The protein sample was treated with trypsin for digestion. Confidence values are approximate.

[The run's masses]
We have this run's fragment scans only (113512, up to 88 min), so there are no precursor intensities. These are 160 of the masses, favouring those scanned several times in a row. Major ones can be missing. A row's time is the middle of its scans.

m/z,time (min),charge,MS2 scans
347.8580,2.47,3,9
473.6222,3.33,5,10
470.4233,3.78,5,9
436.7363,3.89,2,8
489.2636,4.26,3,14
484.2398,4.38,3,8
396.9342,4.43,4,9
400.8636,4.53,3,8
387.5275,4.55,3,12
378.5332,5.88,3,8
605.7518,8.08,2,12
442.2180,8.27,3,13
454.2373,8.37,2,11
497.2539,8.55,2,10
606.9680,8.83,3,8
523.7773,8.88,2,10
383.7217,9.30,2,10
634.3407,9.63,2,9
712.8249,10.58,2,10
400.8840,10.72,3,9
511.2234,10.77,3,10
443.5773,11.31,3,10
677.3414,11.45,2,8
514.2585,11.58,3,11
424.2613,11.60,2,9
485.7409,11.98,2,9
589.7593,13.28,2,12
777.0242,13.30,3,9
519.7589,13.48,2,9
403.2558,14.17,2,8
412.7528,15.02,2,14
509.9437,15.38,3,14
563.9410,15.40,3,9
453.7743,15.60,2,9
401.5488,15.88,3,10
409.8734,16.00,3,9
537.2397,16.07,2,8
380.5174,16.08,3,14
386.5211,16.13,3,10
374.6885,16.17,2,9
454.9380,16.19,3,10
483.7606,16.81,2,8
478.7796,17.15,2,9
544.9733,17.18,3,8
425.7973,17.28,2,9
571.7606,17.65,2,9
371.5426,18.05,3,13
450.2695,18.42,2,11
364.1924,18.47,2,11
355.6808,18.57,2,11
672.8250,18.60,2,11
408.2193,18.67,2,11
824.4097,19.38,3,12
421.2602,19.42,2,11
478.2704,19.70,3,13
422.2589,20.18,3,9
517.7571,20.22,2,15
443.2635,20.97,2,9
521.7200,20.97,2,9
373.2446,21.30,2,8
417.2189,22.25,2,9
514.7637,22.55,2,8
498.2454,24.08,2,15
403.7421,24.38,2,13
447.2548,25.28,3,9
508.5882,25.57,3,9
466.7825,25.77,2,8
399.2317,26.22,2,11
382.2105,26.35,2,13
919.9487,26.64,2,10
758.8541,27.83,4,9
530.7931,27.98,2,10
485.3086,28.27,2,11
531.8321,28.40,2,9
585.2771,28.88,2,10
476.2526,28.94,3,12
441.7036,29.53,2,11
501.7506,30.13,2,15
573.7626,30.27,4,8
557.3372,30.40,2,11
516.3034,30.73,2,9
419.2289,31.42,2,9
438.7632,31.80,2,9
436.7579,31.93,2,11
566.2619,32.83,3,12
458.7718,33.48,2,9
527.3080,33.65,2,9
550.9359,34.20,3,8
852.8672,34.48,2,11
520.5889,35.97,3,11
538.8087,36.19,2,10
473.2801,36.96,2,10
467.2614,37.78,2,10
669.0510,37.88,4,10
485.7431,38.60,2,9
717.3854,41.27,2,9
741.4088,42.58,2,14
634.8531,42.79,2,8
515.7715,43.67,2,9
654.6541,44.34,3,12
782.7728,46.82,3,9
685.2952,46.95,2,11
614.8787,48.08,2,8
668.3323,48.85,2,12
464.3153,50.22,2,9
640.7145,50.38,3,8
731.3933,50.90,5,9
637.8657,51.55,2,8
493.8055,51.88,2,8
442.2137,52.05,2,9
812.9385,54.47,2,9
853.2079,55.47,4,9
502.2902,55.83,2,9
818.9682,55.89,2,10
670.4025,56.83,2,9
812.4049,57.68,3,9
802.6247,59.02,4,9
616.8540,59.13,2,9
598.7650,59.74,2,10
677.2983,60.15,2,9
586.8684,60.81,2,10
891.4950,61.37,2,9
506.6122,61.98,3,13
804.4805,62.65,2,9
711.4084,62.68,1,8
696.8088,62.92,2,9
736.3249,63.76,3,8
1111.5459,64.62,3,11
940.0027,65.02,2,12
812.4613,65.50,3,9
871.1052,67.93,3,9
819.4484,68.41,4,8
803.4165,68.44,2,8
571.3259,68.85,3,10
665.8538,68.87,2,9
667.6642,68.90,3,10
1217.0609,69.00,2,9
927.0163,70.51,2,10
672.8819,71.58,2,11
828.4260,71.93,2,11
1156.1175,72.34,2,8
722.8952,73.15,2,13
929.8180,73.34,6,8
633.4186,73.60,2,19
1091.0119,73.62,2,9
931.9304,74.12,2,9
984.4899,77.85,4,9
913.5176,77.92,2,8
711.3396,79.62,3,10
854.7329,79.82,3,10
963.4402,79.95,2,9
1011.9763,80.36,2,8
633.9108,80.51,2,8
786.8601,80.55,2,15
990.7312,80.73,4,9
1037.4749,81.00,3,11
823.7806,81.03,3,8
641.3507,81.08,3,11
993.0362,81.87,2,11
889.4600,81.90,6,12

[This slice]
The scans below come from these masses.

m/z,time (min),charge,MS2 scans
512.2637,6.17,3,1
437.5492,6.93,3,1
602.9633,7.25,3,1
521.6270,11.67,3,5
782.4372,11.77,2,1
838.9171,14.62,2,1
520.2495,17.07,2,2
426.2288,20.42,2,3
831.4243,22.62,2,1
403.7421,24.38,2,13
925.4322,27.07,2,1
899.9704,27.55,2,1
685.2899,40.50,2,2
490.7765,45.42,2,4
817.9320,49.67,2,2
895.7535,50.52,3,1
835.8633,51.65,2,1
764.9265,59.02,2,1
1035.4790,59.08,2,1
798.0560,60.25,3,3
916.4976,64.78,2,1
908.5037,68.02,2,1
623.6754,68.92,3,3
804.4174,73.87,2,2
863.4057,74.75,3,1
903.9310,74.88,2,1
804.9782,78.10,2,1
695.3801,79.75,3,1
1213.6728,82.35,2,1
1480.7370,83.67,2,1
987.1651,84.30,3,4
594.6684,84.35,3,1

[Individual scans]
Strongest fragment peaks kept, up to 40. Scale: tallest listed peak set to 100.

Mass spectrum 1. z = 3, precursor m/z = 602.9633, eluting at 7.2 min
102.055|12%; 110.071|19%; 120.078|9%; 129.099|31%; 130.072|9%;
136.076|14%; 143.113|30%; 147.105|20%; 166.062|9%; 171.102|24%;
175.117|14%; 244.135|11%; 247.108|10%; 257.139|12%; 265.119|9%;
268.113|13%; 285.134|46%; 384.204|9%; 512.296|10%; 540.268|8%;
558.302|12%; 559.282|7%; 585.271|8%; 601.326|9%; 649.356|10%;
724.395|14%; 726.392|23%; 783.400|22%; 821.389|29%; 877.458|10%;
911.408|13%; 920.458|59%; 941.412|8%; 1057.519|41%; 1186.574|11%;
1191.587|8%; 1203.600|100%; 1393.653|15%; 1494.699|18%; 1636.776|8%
Interpretation: GLAATSDDAQDIHHSIR, probability 95%
Peak identities: 175.12 [y1], 512.30 [y4], 649.36 [y5], 1191.59 [y10], 1393.65 [y12], 1494.70 [y13], 1636.78 [y15], 110.07 [Imm-H]

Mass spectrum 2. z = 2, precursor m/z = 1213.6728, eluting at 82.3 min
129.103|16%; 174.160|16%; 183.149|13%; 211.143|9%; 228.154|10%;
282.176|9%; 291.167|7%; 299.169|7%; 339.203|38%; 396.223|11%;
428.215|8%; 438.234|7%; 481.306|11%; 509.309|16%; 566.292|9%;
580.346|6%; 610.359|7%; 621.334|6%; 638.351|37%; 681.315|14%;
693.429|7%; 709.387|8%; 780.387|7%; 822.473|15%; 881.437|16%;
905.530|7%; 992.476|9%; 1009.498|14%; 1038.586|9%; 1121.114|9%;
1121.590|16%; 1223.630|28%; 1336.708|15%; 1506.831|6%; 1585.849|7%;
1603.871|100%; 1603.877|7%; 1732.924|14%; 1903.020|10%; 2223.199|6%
Interpretation: LAPLQGLEPGLITLQTVDQFSGK as its M+1 isotope, probability 99%
Peak identities: 291.17 [y3], 438.23 [y4], 566.29 [y5], 681.32 [y6], 780.39 [y7], 881.44 [y8], 1009.50 [y9], 1223.63 [y11], 1336.71 [y12], 1506.83 [y14], 1603.87 [y15], 1732.92 [y16], 1903.02 [y18], 1121.11 [y21 2+], 282.18 [b3], 580.35 [b6], 693.43 [b7], 822.47 [b8], 129.10 [y1-H2O], 992.48 [y9-NH3], 1585.85 [y15-H2O], 2223.20 [y21-H2O], 183.15 [internal PL-CO], 211.14 [internal PL], 299.17 [internal LQG], 339.20 [internal PLQ], 396.22 [internal PLQG], 428.22 [internal QGLE], 509.31 [internal PLQGL], 638.35 [internal PLQGLE]

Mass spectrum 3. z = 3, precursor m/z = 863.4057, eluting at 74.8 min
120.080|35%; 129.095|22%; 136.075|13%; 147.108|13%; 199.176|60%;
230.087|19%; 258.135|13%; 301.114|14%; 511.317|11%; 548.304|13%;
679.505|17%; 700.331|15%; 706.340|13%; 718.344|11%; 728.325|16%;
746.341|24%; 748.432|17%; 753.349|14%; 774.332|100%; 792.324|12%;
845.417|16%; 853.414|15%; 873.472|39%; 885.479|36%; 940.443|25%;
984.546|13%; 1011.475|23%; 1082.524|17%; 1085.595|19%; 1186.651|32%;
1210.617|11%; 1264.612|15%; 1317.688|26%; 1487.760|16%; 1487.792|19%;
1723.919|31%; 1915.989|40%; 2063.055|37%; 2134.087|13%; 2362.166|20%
Interpretation: VTEDLEYADLLNEAASFDDSTLR as its M+1 isotope, probability 60%
Peak identities: 706.34 [y6], 853.41 [y7], 940.44 [y8], 1011.48 [y9], 1082.52 [y10], 120.08 [Imm-F], 136.08 [Imm-Y]

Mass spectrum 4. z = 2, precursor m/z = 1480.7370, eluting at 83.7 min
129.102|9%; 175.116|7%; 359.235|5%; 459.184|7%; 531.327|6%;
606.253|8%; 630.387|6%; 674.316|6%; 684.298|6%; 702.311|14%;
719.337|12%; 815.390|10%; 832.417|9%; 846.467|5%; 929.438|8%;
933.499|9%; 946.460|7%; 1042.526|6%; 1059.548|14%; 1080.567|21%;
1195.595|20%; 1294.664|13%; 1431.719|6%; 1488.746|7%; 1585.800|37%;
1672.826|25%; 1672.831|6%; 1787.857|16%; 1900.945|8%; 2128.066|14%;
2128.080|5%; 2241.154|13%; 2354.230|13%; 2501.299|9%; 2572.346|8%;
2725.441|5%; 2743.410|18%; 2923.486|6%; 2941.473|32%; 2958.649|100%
Interpretation: TDGNAFLINLIDSPGHVDFSSEVTAALR as its M+1 isotope, probability 99%
Peak identities: 175.12 [y1], 531.33 [y5], 630.39 [y6], 846.47 [y8], 933.50 [y9], 1080.57 [y10], 1195.60 [y11], 1294.66 [y12], 1431.72 [y13], 1488.75 [y14], 1585.80 [y15], 1672.83 [y16], 1787.86 [y17], 1900.95 [y18], 2128.07 [y20], 2241.15 [y21], 2354.23 [y22], 2501.30 [y23], 2572.35 [y24], 2743.41 [y26], 459.18 [b5], 606.25 [b6], 719.34 [b7], 832.42 [b8], 946.46 [b9], 1059.55 [b10], 702.31 [b7-NH3], 815.39 [b8-NH3], 929.44 [b9-NH3], 1042.53 [b10-NH3]

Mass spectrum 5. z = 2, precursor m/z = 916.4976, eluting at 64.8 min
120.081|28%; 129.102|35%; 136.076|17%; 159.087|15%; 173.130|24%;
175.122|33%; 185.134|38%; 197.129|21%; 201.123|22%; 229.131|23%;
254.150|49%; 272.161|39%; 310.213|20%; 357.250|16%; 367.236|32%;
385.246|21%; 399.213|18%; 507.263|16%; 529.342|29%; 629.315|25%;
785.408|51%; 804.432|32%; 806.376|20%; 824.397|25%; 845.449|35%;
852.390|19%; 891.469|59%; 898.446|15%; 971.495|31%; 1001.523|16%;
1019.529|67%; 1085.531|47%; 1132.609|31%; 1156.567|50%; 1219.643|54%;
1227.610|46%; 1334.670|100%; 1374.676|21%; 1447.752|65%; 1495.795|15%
Interpretation: LASIIDSLQSGW[Dioxidation]AGILR, probability 85%
Peak identities: 175.12 [y1], 529.34 [y5], 804.43 [y7], 891.47 [y8], 1019.53 [y9], 1132.61 [y10], 1219.64 [y11], 1334.67 [y12], 1447.75 [y13], 272.16 [b3], 385.25 [b4], 1374.68 [b13], 1001.52 [y9-H2O], 254.15 [b3-H2O], 367.24 [b4-H2O], 357.25 [a4], 173.13 [internal SI-CO], 201.12 [internal SI]

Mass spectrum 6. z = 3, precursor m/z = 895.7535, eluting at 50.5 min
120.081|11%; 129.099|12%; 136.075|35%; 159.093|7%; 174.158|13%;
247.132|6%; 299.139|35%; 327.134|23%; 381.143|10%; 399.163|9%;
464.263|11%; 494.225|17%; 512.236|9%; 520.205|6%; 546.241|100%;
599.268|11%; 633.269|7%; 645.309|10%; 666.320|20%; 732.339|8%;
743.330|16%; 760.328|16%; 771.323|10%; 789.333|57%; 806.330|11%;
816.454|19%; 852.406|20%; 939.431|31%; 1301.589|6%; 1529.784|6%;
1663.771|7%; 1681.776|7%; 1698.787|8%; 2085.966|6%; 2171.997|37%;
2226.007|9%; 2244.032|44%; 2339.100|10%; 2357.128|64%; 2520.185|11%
Interpretation: YYLASVRPETSDSQFSWSDFAAR as its M+2 isotope, probability 90%
Peak identities: 464.26 [y4], 666.32 [y6], 852.41 [y7], 939.43 [y8], 1301.59 [y11], 2085.97 [y18], 2244.03 [y20], 2357.13 [y21], 2520.19 [y22], 327.13 [b2], 599.27 [y10-NH3 2+], 743.33 [y13-H2O 2+], 2226.01 [y20-H2O], 2339.10 [y21-H2O], 299.14 [a2], 120.08 [Imm-F], 136.08 [Imm-Y], 159.09 [Imm-W]

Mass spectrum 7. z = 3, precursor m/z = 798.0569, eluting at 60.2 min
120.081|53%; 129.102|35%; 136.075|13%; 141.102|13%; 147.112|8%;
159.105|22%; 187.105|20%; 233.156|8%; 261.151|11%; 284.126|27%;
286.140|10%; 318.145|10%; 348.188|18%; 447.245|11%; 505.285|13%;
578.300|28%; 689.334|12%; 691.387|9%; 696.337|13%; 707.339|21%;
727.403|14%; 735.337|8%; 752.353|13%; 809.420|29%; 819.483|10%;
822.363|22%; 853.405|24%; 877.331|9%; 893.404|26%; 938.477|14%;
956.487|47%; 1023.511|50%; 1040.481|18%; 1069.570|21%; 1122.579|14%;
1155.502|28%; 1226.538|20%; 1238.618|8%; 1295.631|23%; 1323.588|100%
Interpretation: YSKPGYIFIPADFADEMVSNK, probability 99%
Peak identities: 147.11 [y1], 348.19 [y3], 578.30 [y5], 707.34 [y6], 822.36 [y7], 893.40 [y8], 1040.48 [y9], 1155.50 [y10], 1226.54 [y11], 1323.59 [y12], 696.34 [b6], 809.42 [b7], 956.49 [b8], 1069.57 [b9], 129.10 [y1-H2O], 689.33 [y6-H2O], 938.48 [b8-H2O], 284.13 [internal PAD], 318.15 [internal PGY], 120.08 [Imm-F], 136.08 [Imm-Y]
Likely co-fragmented peptide: SVLGDVGITEVFSDR, 2+, precursor 797.41. Ions: 752.35 [y6], 853.41 [y7], 1023.51 [y9], 1122.58 [y10]

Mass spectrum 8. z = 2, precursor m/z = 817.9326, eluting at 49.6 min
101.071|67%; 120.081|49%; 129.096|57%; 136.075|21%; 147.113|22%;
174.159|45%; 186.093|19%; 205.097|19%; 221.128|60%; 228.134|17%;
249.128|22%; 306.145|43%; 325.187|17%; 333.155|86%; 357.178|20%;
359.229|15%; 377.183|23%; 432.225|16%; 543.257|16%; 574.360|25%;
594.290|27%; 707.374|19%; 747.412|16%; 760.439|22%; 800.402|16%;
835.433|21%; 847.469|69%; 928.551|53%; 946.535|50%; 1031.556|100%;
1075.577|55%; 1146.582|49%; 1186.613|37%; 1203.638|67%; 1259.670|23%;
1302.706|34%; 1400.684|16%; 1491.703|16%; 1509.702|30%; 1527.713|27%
Interpretation: FGQVQEVSWSQLVK, probability 99%
Peak identities: 147.11 [y1], 574.36 [y5], 760.44 [y6], 847.47 [y7], 946.54 [y8], 1075.58 [y9], 1203.64 [y10], 1302.71 [y11], 205.10 [b2], 333.16 [b3], 432.23 [b4], 1186.61 [y10-NH3], 707.37 [y12-NH3 2+], 543.26 [b5-NH3], 228.13 [internal QV], 357.18 [internal VQE], 101.07 [Imm-Q], 120.08 [Imm-F]

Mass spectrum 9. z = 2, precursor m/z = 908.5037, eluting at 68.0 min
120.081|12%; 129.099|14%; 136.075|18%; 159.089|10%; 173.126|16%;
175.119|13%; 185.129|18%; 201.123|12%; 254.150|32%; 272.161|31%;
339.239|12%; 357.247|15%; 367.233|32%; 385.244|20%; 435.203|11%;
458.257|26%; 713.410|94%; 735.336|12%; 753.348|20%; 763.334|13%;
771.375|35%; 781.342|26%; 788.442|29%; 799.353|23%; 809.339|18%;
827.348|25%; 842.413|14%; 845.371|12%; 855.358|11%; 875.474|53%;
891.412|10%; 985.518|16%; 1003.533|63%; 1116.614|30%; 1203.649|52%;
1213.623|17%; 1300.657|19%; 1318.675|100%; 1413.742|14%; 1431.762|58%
Compared with scan 5, this peptide measures about 15.99 Da lighter. Shared peaks include scan 5's b3, b4 and y1. Shifted by that mass: scan 5's y7 to 788.44, y8 to 875.47, y9 to 1003.53, y10 to 1116.61, y11 to 1203.65.
Interpretation: LASIIDSLQSGW[Oxidation]AGILR, probability 70%
Peak identities: 175.12 [y1], 788.44 [y7], 875.47 [y8], 1003.53 [y9], 1116.61 [y10], 1203.65 [y11], 1318.68 [y12], 1431.76 [y13], 185.13 [b2], 272.16 [b3], 385.24 [b4], 985.52 [y9-H2O], 1300.66 [y12-H2O], 1413.74 [y13-H2O], 254.15 [b3-H2O], 367.23 [b4-H2O], 357.25 [a4], 201.12 [internal SI]

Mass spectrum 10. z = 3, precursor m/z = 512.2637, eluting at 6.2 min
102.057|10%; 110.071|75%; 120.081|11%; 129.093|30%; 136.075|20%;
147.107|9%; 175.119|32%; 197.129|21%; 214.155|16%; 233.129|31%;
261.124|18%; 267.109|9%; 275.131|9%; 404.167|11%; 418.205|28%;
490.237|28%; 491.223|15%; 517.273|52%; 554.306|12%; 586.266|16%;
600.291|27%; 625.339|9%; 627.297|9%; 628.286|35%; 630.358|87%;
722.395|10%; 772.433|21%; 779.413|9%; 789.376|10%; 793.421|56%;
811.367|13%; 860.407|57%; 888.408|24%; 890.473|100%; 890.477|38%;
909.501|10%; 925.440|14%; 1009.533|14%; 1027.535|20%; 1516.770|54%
Interpretation: QIEHHPYLVQDR, probability 99%
Peak identities: 175.12 [y1], 418.21 [y3], 517.27 [y4], 630.36 [y5], 793.42 [y6], 890.47 [y7], 1027.54 [y8], 490.24 [b4-H2O], 491.22 [b4-NH3], 627.30 [b5-H2O], 628.29 [b5-NH3], 888.41 [b7-NH3], 214.16 [a2], 233.13 [internal PY-CO], 261.12 [internal PY], 267.11 [internal EH], 404.17 [internal EHH], 110.07 [Imm-H], 136.08 [Imm-Y]

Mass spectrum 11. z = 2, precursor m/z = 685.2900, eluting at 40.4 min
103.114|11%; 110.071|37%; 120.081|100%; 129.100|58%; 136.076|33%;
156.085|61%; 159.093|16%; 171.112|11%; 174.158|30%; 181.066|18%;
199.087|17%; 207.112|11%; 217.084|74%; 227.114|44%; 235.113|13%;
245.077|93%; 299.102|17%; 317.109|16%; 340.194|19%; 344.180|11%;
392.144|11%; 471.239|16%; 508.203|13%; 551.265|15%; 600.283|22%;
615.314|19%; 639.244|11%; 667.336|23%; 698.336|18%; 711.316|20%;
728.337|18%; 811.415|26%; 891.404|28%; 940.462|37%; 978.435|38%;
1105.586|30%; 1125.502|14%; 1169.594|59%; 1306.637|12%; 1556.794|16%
Interpretation: DEFSYQEMIAH, probability 99%
Peak identities: 227.11 [y2], 340.19 [y3], 471.24 [y4], 600.28 [y5], 728.34 [y6], 891.40 [y7], 978.44 [y8], 1125.50 [y9], 245.08 [b2], 392.14 [b3], 711.32 [y6-NH3], 217.08 [a2], 508.20 [internal SYQE], 110.07 [Imm-H], 120.08 [Imm-F], 136.08 [Imm-Y]

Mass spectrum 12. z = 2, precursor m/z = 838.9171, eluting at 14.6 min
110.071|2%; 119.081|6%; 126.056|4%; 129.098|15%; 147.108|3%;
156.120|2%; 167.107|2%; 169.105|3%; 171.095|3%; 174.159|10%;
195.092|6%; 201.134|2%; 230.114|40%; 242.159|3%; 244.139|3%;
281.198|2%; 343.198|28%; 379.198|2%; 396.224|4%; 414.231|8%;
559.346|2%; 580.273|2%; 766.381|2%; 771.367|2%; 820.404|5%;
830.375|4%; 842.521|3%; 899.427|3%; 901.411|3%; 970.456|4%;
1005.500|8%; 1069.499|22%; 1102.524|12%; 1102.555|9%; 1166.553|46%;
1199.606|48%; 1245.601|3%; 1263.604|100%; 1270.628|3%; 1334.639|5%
Interpretation: TQLAPPPAASYSQAM[Oxidation]K, probability 99%
Peak identities: 580.27 [y5], 830.38 [y7], 901.41 [y8], 1069.50 [y10], 1166.55 [y11], 1263.60 [y12], 1334.64 [y13], 230.11 [b2], 343.20 [b3], 414.23 [b4], 1005.50 [y10-CH4SO], 1102.56 [y11-CH4SO], 1199.61 [y12-CH4SO], 1245.60 [y12-H2O], 396.22 [b4-H2O]

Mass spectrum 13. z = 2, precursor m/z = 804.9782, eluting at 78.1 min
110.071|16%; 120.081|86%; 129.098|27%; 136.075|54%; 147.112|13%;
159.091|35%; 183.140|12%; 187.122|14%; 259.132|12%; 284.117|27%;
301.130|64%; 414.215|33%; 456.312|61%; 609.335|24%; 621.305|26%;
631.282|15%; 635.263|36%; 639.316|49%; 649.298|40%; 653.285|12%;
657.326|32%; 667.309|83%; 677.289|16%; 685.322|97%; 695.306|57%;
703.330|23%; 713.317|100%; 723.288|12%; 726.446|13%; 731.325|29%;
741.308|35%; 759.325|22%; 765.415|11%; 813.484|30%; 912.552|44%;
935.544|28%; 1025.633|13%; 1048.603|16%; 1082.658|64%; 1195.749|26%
Interpretation: WNLLGIVSAAQPIVK, probability 99%
Peak identities: 147.11 [y1], 456.31 [y4], 726.45 [y7], 813.48 [y8], 912.55 [y9], 1025.63 [y10], 1082.66 [y11], 1195.75 [y12], 301.13 [b2], 414.22 [b3], 159.09 [Imm-W]

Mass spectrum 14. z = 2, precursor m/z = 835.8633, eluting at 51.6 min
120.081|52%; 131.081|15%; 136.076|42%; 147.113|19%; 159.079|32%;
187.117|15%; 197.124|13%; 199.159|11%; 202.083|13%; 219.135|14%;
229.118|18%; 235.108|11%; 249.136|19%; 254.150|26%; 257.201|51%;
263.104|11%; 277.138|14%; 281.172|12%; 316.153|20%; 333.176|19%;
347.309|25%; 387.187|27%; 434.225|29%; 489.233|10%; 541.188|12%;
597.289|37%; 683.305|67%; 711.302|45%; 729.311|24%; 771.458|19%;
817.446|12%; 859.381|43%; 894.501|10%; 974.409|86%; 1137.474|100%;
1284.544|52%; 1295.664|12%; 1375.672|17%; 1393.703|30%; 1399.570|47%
Interpretation: ASLDFYDFDYTGEK, probability 99%
Peak identities: 147.11 [y1], 333.18 [y3], 434.23 [y4], 597.29 [y5], 859.38 [y7], 974.41 [y8], 1137.47 [y9], 1284.54 [y10], 1399.57 [y11], 159.08 [b2], 387.19 [b4], 316.15 [y3-NH3], 254.15 [b3-H2O], 131.08 [a2], 229.12 [internal LD], 235.11 [internal DF-CO], 263.10 [internal DF], 120.08 [Imm-F], 136.08 [Imm-Y]

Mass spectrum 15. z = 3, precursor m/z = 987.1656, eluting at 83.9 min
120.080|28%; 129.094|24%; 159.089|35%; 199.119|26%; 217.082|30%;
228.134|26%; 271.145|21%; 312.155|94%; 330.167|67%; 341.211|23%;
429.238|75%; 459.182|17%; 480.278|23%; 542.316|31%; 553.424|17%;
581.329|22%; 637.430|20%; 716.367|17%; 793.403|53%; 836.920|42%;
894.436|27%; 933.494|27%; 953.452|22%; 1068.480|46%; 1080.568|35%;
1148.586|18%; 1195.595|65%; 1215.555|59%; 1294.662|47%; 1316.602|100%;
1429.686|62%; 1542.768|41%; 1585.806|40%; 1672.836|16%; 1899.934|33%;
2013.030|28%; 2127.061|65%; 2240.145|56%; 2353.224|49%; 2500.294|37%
Interpretation: TDGNAFLINLIDSPGHVDFSSEVTAALR, probability 90%
Peak identities: 933.49 [y9], 1080.57 [y10], 1195.60 [y11], 1294.66 [y12], 716.37 [y13 2+], 1585.81 [y15], 793.40 [y15 2+], 1672.84 [y16], 836.92 [y16 2+], 894.44 [y17 2+], 217.08 [b2], 459.18 [b5], 120.08 [Imm-F]
Likely co-fragmented peptide: DTLVLLTFDENETYGIK, 2+, precursor 986.00. Ions: 330.17 [b3], 480.28 [y4], 542.32 [b5], 581.33 [y5], 953.45 [y8], 1068.48 [y9], 1215.56 [y10], 1316.60 [y11], 1429.69 [y12], 1542.77 [y13]

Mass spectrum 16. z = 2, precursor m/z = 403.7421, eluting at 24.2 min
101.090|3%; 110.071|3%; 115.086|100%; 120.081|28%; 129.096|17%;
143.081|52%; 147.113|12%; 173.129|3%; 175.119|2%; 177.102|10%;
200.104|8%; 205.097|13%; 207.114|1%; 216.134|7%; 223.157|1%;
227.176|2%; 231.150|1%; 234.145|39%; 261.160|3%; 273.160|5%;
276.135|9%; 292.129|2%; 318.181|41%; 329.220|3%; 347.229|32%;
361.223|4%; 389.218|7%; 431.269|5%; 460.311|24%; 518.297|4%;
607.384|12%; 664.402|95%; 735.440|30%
Interpretation: AAGFLLSK, probability 99%
Peak identities: 147.11 [y1], 234.15 [y2], 347.23 [y3], 460.31 [y4], 607.38 [y5], 664.40 [y6], 735.44 [y7], 143.08 [b2], 200.10 [b3], 216.13 [y2-H2O], 329.22 [y3-H2O], 115.09 [a2], 177.10 [internal GF-CO], 205.10 [internal GF], 227.18 [internal LL], 261.16 [internal FL], 276.14 [internal AGF], 318.18 [internal GFL], 389.22 [internal AGFL], 120.08 [Imm-F]

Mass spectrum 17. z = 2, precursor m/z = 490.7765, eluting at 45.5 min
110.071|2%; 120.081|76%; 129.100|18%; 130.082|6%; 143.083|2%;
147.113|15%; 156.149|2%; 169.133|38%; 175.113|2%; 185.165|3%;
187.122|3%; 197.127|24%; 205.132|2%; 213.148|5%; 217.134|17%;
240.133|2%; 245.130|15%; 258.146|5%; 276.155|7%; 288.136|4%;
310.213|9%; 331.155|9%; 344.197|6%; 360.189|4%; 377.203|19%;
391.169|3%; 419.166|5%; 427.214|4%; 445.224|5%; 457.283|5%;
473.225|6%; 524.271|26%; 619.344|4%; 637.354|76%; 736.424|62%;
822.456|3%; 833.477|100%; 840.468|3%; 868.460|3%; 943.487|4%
Interpretation: FPVLFTEK, probability 99%
Peak identities: 147.11 [y1], 276.16 [y2], 377.20 [y3], 524.27 [y4], 637.35 [y5], 736.42 [y6], 833.48 [y7], 245.13 [b2], 344.20 [b3], 457.28 [b4], 258.15 [y2-H2O], 619.34 [y5-H2O], 217.13 [a2], 169.13 [internal PV-CO], 197.13 [internal PV], 310.21 [internal PVL], 120.08 [Imm-F]

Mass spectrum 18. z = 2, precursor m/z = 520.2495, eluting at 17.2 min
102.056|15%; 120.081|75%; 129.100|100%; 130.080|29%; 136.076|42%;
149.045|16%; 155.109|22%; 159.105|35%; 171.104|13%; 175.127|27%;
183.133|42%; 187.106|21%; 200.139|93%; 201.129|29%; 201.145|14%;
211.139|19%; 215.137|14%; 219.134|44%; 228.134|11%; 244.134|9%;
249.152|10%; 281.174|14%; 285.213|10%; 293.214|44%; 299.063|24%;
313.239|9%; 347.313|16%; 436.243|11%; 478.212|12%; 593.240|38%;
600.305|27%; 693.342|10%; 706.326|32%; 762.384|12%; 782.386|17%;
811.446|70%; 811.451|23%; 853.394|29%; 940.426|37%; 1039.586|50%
Interpretation: VSFIN[Deamidated]DESK, probability 99%
Peak identities: 478.21 [y4], 593.24 [y5], 706.33 [y6], 853.39 [y7], 940.43 [y8], 187.11 [b2], 102.06 [Imm-E], 120.08 [Imm-F]

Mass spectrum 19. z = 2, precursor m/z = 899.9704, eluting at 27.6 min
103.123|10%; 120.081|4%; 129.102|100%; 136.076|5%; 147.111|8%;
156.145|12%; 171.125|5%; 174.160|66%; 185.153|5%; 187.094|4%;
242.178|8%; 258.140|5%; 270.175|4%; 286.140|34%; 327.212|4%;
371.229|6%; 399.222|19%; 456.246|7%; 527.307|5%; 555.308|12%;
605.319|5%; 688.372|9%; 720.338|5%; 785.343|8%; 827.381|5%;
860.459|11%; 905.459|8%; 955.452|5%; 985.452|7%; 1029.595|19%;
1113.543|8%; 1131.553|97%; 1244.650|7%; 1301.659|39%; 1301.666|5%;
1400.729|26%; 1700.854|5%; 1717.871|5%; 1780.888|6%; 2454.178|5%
Interpretation: ADVIVGLPEGKDEELSK, probability 90%
Peak identities: 147.11 [y1], 605.32 [y5], 720.34 [y6], 905.46 [y8], 1131.55 [y10], 1244.65 [y11], 1301.66 [y12], 1400.73 [y13], 286.14 [b3], 399.22 [b4], 555.31 [b6], 129.10 [y1-H2O], 1113.54 [y10-H2O], 258.14 [a3], 371.23 [a4]

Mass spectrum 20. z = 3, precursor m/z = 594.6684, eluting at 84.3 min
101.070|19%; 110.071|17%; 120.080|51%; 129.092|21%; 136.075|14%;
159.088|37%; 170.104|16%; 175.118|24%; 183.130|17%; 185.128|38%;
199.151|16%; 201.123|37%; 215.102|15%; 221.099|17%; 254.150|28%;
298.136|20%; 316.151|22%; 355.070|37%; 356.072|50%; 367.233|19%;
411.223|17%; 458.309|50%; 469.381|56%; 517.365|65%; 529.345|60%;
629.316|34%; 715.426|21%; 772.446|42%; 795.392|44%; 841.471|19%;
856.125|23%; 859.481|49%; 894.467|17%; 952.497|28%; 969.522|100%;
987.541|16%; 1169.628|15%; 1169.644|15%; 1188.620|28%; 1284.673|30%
Interpretation: LASIIDS[Dehydrated]LQSGWAGILR, probability 50%; or LASIIDSLQS[Dehydrated]GWAGILR, probability 20%; or LASIID[Dehydrated]SLQSGWAGILR, probability 5%
Too few site-determining ions to place the modification firmly.
Peak identities for the first candidate: 175.12 [y1], 458.31 [y4], 529.35 [y5], 715.43 [y6], 772.45 [y7], 859.48 [y8], 987.54 [y9], 1169.64 [y11], 1284.67 [y12], 185.13 [b2], 841.47 [y8-H2O], 969.52 [y9-H2O], 254.15 [b3-H2O], 367.23 [b4-H2O], 201.12 [internal SI], 411.22 [internal IIDS[Dehydrated]], 101.07 [Imm-Q]

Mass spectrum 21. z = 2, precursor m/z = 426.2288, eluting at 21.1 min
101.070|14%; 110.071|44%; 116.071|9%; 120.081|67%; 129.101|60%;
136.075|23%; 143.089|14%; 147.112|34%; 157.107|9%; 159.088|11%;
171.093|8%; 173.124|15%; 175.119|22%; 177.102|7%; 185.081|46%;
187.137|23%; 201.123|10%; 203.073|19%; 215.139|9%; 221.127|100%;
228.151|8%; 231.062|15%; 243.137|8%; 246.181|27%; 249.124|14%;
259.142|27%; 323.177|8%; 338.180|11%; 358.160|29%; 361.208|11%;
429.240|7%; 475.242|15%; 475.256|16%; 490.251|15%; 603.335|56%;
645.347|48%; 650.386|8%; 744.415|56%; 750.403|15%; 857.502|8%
Interpretation: TFLEDVK, probability 99%
Peak identities: 147.11 [y1], 246.18 [y2], 361.21 [y3], 490.25 [y4], 603.34 [y5], 750.40 [y6], 249.12 [b2], 129.10 [y1-H2O], 221.13 [a2], 358.16 [internal LED], 120.08 [Imm-F]

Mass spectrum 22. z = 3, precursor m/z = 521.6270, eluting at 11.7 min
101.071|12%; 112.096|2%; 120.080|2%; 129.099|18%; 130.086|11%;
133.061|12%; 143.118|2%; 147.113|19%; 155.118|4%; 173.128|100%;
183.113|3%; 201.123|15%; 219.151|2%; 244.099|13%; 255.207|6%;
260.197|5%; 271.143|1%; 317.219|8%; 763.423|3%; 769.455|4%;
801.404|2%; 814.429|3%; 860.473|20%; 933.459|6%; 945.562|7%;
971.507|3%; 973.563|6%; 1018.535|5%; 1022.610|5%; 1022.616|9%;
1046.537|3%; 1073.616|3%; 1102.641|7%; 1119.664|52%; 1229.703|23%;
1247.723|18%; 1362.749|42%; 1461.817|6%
Interpretation: TVDQPPRPQNIGIK, probability 99%
Peak identities: 147.11 [y1], 260.20 [y2], 317.22 [y3], 769.46 [y7], 1022.61 [y9], 1119.66 [y10], 1247.72 [y11], 1362.75 [y12], 1461.82 [y13], 201.12 [b2], 130.09 [y1-NH3], 1102.64 [y10-NH3], 183.11 [b2-H2O], 173.13 [a2], 101.07 [Imm-Q]

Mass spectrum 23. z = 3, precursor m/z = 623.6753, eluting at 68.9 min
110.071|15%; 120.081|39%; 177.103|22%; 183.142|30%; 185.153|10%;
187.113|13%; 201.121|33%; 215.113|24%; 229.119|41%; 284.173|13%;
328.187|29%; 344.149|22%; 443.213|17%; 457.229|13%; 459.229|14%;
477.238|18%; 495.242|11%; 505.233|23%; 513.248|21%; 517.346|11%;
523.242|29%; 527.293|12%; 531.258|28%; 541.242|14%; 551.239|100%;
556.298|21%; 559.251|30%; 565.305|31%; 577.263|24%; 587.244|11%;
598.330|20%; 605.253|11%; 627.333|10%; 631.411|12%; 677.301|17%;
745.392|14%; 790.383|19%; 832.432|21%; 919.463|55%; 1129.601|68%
Interpretation: IDIDVLAPLSSFAATAHK, probability 99%
Peak identities: 284.17 [y2], 527.29 [y5], 598.33 [y6], 832.43 [y8], 919.46 [y9], 1129.60 [y11], 565.31 [y11 2+], 229.12 [b2], 457.23 [b4], 556.30 [b5], 201.12 [a2], 328.19 [internal IDV], 443.21 [internal DIDV], 110.07 [Imm-H], 120.08 [Imm-F]

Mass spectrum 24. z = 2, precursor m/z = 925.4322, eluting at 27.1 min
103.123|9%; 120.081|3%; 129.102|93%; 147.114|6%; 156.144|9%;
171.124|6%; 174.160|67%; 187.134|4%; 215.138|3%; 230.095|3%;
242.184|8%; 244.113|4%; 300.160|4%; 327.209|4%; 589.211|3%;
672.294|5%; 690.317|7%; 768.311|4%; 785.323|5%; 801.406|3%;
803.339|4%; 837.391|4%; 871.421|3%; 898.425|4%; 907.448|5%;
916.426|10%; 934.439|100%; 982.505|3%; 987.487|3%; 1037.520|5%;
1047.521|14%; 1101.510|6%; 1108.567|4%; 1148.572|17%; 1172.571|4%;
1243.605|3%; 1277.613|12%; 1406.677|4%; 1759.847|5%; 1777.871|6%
Interpretation: ITDNEETLPFGQNESR, probability 99%
Peak identities: 690.32 [y6], 837.39 [y7], 934.44 [y8], 1047.52 [y9], 1148.57 [y10], 1277.61 [y11], 215.14 [b2], 803.34 [b7], 916.43 [b8], 785.32 [b7-H2O], 898.43 [b8-H2O], 120.08 [Imm-F]

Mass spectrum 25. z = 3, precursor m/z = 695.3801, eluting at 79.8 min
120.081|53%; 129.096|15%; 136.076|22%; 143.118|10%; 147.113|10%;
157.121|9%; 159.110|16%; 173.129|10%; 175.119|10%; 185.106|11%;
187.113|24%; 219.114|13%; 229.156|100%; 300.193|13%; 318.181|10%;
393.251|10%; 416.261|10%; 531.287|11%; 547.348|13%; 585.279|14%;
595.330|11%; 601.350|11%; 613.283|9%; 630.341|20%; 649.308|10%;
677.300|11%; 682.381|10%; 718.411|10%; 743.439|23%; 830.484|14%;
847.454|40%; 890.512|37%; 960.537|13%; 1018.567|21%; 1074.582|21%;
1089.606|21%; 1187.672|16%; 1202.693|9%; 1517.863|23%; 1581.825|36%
Interpretation: no peptide assigned

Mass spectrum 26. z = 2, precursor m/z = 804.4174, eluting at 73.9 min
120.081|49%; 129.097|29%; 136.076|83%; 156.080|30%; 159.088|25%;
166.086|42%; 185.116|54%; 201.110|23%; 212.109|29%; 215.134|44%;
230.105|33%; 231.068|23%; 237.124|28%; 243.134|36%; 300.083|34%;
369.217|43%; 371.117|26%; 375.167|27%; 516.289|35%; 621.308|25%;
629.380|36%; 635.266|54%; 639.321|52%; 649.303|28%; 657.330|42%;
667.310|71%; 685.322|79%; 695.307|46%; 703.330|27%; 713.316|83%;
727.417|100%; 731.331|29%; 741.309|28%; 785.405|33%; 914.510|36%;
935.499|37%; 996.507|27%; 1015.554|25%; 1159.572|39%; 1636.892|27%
Interpretation: EILAETQPNYVLAF, probability 85%
Peak identities: 166.09 [y1], 237.12 [y2], 243.13 [b2], 785.41 [b7], 996.51 [b9], 1159.57 [b10], 375.17 [internal PNY], 120.08 [Imm-F], 136.08 [Imm-Y]

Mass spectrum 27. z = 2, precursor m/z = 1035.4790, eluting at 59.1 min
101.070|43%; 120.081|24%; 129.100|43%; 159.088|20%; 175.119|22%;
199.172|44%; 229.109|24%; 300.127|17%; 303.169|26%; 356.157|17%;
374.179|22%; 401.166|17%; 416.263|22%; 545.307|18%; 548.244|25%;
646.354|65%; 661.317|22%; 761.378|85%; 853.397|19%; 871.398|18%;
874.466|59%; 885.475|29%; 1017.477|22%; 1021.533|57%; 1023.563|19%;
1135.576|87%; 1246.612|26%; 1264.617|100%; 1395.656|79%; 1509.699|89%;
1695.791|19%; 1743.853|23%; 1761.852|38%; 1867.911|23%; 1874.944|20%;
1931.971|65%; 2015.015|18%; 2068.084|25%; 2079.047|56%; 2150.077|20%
Interpretation: ASQSWNMENFIDTEIQR as its M+1 isotope, probability 99%
Peak identities: 175.12 [y1], 416.26 [y3], 545.31 [y4], 646.35 [y5], 761.38 [y6], 874.47 [y7], 1021.53 [y8], 1135.58 [y9], 1264.62 [y10], 1395.66 [y11], 1509.70 [y12], 1695.79 [y13], 1246.61 [y10-H2O], 356.16 [b4-H2O], 101.07 [Imm-Q], 120.08 [Imm-F]

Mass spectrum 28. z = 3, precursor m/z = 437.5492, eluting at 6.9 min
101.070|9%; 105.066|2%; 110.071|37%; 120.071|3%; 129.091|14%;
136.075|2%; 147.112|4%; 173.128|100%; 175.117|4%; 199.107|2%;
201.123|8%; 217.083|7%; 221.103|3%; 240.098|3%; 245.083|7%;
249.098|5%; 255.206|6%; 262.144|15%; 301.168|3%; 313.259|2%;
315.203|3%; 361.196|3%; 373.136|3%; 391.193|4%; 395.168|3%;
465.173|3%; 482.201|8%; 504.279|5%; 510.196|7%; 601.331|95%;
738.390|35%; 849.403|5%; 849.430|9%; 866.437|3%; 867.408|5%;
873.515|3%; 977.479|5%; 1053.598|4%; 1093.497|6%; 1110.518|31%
Interpretation: SIDEQHPLESR, probability 99%
Peak identities: 175.12 [y1], 391.19 [y3], 504.28 [y4], 601.33 [y5], 301.17 [y5 2+], 738.39 [y6], 866.44 [y7], 1110.52 [y9], 201.12 [b2], 849.43 [y7-NH3], 977.48 [y8-H2O], 1093.50 [y9-NH3], 173.13 [a2], 217.08 [internal ES], 373.14 [internal DEQ], 395.17 [internal EQH], 510.20 [internal DEQH], 101.07 [Imm-Q], 110.07 [Imm-H]

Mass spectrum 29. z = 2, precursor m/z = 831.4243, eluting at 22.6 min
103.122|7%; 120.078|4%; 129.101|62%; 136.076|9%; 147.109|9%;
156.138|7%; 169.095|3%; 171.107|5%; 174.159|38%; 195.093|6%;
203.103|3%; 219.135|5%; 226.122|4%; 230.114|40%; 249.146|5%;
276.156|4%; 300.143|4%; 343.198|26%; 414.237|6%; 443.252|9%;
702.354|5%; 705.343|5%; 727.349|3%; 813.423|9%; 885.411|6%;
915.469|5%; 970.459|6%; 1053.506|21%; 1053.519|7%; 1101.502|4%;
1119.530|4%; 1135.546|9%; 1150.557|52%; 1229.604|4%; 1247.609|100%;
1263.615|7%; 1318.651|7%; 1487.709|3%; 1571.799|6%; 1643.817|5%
Interpretation: TQLAPPPAASYSQAMK as its M+1 isotope, probability 90%
Peak identities: 727.35 [y6], 885.41 [y8], 1053.51 [y10], 1150.56 [y11], 1247.61 [y12], 1318.65 [y13], 230.11 [b2], 343.20 [b3], 414.24 [b4], 129.10 [y1-H2O], 1229.60 [y12-H2O], 136.08 [Imm-Y]

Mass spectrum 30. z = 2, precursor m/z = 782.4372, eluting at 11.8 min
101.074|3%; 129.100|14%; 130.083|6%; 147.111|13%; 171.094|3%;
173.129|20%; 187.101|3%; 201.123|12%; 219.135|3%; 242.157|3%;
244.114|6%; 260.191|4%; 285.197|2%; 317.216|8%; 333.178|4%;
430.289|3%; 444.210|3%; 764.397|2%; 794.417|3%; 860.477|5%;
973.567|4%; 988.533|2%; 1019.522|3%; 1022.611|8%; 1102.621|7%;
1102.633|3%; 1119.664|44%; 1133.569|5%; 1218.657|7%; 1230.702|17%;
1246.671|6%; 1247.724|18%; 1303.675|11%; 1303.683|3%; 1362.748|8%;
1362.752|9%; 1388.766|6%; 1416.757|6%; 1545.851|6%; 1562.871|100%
Interpretation: TVDQPPRPQNIGIK as its M+1 isotope, probability 99%
Peak identities: 147.11 [y1], 317.22 [y3], 1022.61 [y9], 1119.66 [y10], 1247.72 [y11], 1362.75 [y12], 201.12 [b2], 444.21 [b4], 794.42 [b7], 1019.52 [b9], 1133.57 [b10], 1303.68 [b12], 1416.76 [b13], 1102.63 [y10-NH3], 1230.70 [y11-NH3], 173.13 [a2], 1388.77 [a13], 1562.87 [precursor]

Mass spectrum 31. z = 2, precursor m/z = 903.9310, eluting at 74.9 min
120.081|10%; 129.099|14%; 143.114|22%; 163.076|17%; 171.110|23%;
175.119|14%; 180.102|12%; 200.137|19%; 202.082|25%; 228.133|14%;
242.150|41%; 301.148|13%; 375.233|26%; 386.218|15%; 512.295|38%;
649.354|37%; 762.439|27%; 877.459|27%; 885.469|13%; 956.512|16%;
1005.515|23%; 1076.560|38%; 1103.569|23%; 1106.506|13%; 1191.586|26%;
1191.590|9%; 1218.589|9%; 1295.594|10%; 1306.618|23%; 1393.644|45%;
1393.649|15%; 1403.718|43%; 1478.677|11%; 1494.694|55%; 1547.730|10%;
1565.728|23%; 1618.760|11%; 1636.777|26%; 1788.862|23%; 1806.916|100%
Same neutral mass as scan 1, in a different charge state, but 68 min later. Recurring here: that scan's y1, y4, y5, y10, y12, y13 and y15.
Interpretation: GLAATSDDAQDIHHSIR, probability 90%
Peak identities: 175.12 [y1], 375.23 [y3], 512.30 [y4], 649.35 [y5], 762.44 [y6], 877.46 [y7], 1005.52 [y8], 1076.56 [y9], 1191.59 [y10], 1306.62 [y11], 1393.64 [y12], 1494.69 [y13], 1565.73 [y14], 1636.78 [y15], 171.11 [b2], 242.15 [b3], 1295.59 [b13], 1547.73 [y14-H2O], 1618.76 [y15-H2O]

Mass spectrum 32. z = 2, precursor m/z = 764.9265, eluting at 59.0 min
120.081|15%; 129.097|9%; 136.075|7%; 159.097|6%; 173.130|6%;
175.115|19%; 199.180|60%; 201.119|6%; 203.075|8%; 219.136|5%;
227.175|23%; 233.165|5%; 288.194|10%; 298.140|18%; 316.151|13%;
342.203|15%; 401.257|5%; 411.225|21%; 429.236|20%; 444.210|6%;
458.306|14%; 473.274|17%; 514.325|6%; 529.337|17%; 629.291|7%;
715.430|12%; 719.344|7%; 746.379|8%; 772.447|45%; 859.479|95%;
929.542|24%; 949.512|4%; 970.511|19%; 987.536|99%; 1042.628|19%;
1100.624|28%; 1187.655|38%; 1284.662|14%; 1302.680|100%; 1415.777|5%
Interpretation: IIDSLQSGWAGILR, probability 99%
Peak identities: 458.31 [y4], 715.43 [y6], 772.45 [y7], 859.48 [y8], 987.54 [y9], 1100.62 [y10], 1187.66 [y11], 1302.68 [y12], 1415.78 [y13], 227.18 [b2], 342.20 [b3], 429.24 [b4], 970.51 [y9-NH3], 1284.66 [y12-H2O], 411.23 [b4-H2O], 199.18 [a2], 298.14 [internal IDS-H2O], 316.15 [internal IDS], 444.21 [internal DSLQ]

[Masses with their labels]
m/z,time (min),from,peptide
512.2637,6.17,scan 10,QIEHHPYLVQDR
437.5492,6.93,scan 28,SIDEQHPLESR
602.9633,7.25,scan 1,GLAATSDDAQDIHHSIR
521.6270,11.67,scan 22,TVDQPPRPQNIGIK
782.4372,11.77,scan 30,TVDQPPRPQNIGIK as its M+1 isotope
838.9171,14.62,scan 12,TQLAPPPAASYSQAM[Oxidation]K
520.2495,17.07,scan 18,VSFIN[Deamidated]DESK
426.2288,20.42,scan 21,TFLEDVK
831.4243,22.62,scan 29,TQLAPPPAASYSQAMK as its M+1 isotope
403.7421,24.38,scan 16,AAGFLLSK
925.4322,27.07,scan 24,ITDNEETLPFGQNESR
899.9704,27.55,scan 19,ADVIVGLPEGKDEELSK
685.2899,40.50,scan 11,DEFSYQEMIAH
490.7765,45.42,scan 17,FPVLFTEK
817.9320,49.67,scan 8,FGQVQEVSWSQLVK
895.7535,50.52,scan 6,YYLASVRPETSDSQFSWSDFAAR as its M+2 isotope
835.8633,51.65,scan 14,ASLDFYDFDYTGEK
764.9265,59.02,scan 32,IIDSLQSGWAGILR
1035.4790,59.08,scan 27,ASQSWNMENFIDTEIQR as its M+1 isotope
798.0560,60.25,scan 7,YSKPGYIFIPADFADEMVSNK
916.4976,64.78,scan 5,LASIIDSLQSGW[Dioxidation]AGILR
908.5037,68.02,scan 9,LASIIDSLQSGW[Oxidation]AGILR (uncertain)
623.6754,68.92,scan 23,IDIDVLAPLSSFAATAHK
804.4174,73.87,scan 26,EILAETQPNYVLAF
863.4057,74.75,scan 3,VTEDLEYADLLNEAASFDDSTLR as its M+1 isotope (uncertain)
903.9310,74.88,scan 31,GLAATSDDAQDIHHSIR
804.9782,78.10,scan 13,WNLLGIVSAAQPIVK
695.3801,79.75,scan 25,not assigned
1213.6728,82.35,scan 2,LAPLQGLEPGLITLQTVDQFSGK as its M+1 isotope
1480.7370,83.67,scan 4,TDGNAFLINLIDSPGHVDFSSEVTAALR as its M+1 isotope
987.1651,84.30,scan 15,TDGNAFLINLIDSPGHVDFSSEVTAALR
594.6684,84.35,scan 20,LASIIDS[Dehydrated]LQSGWAGILR (only a guess)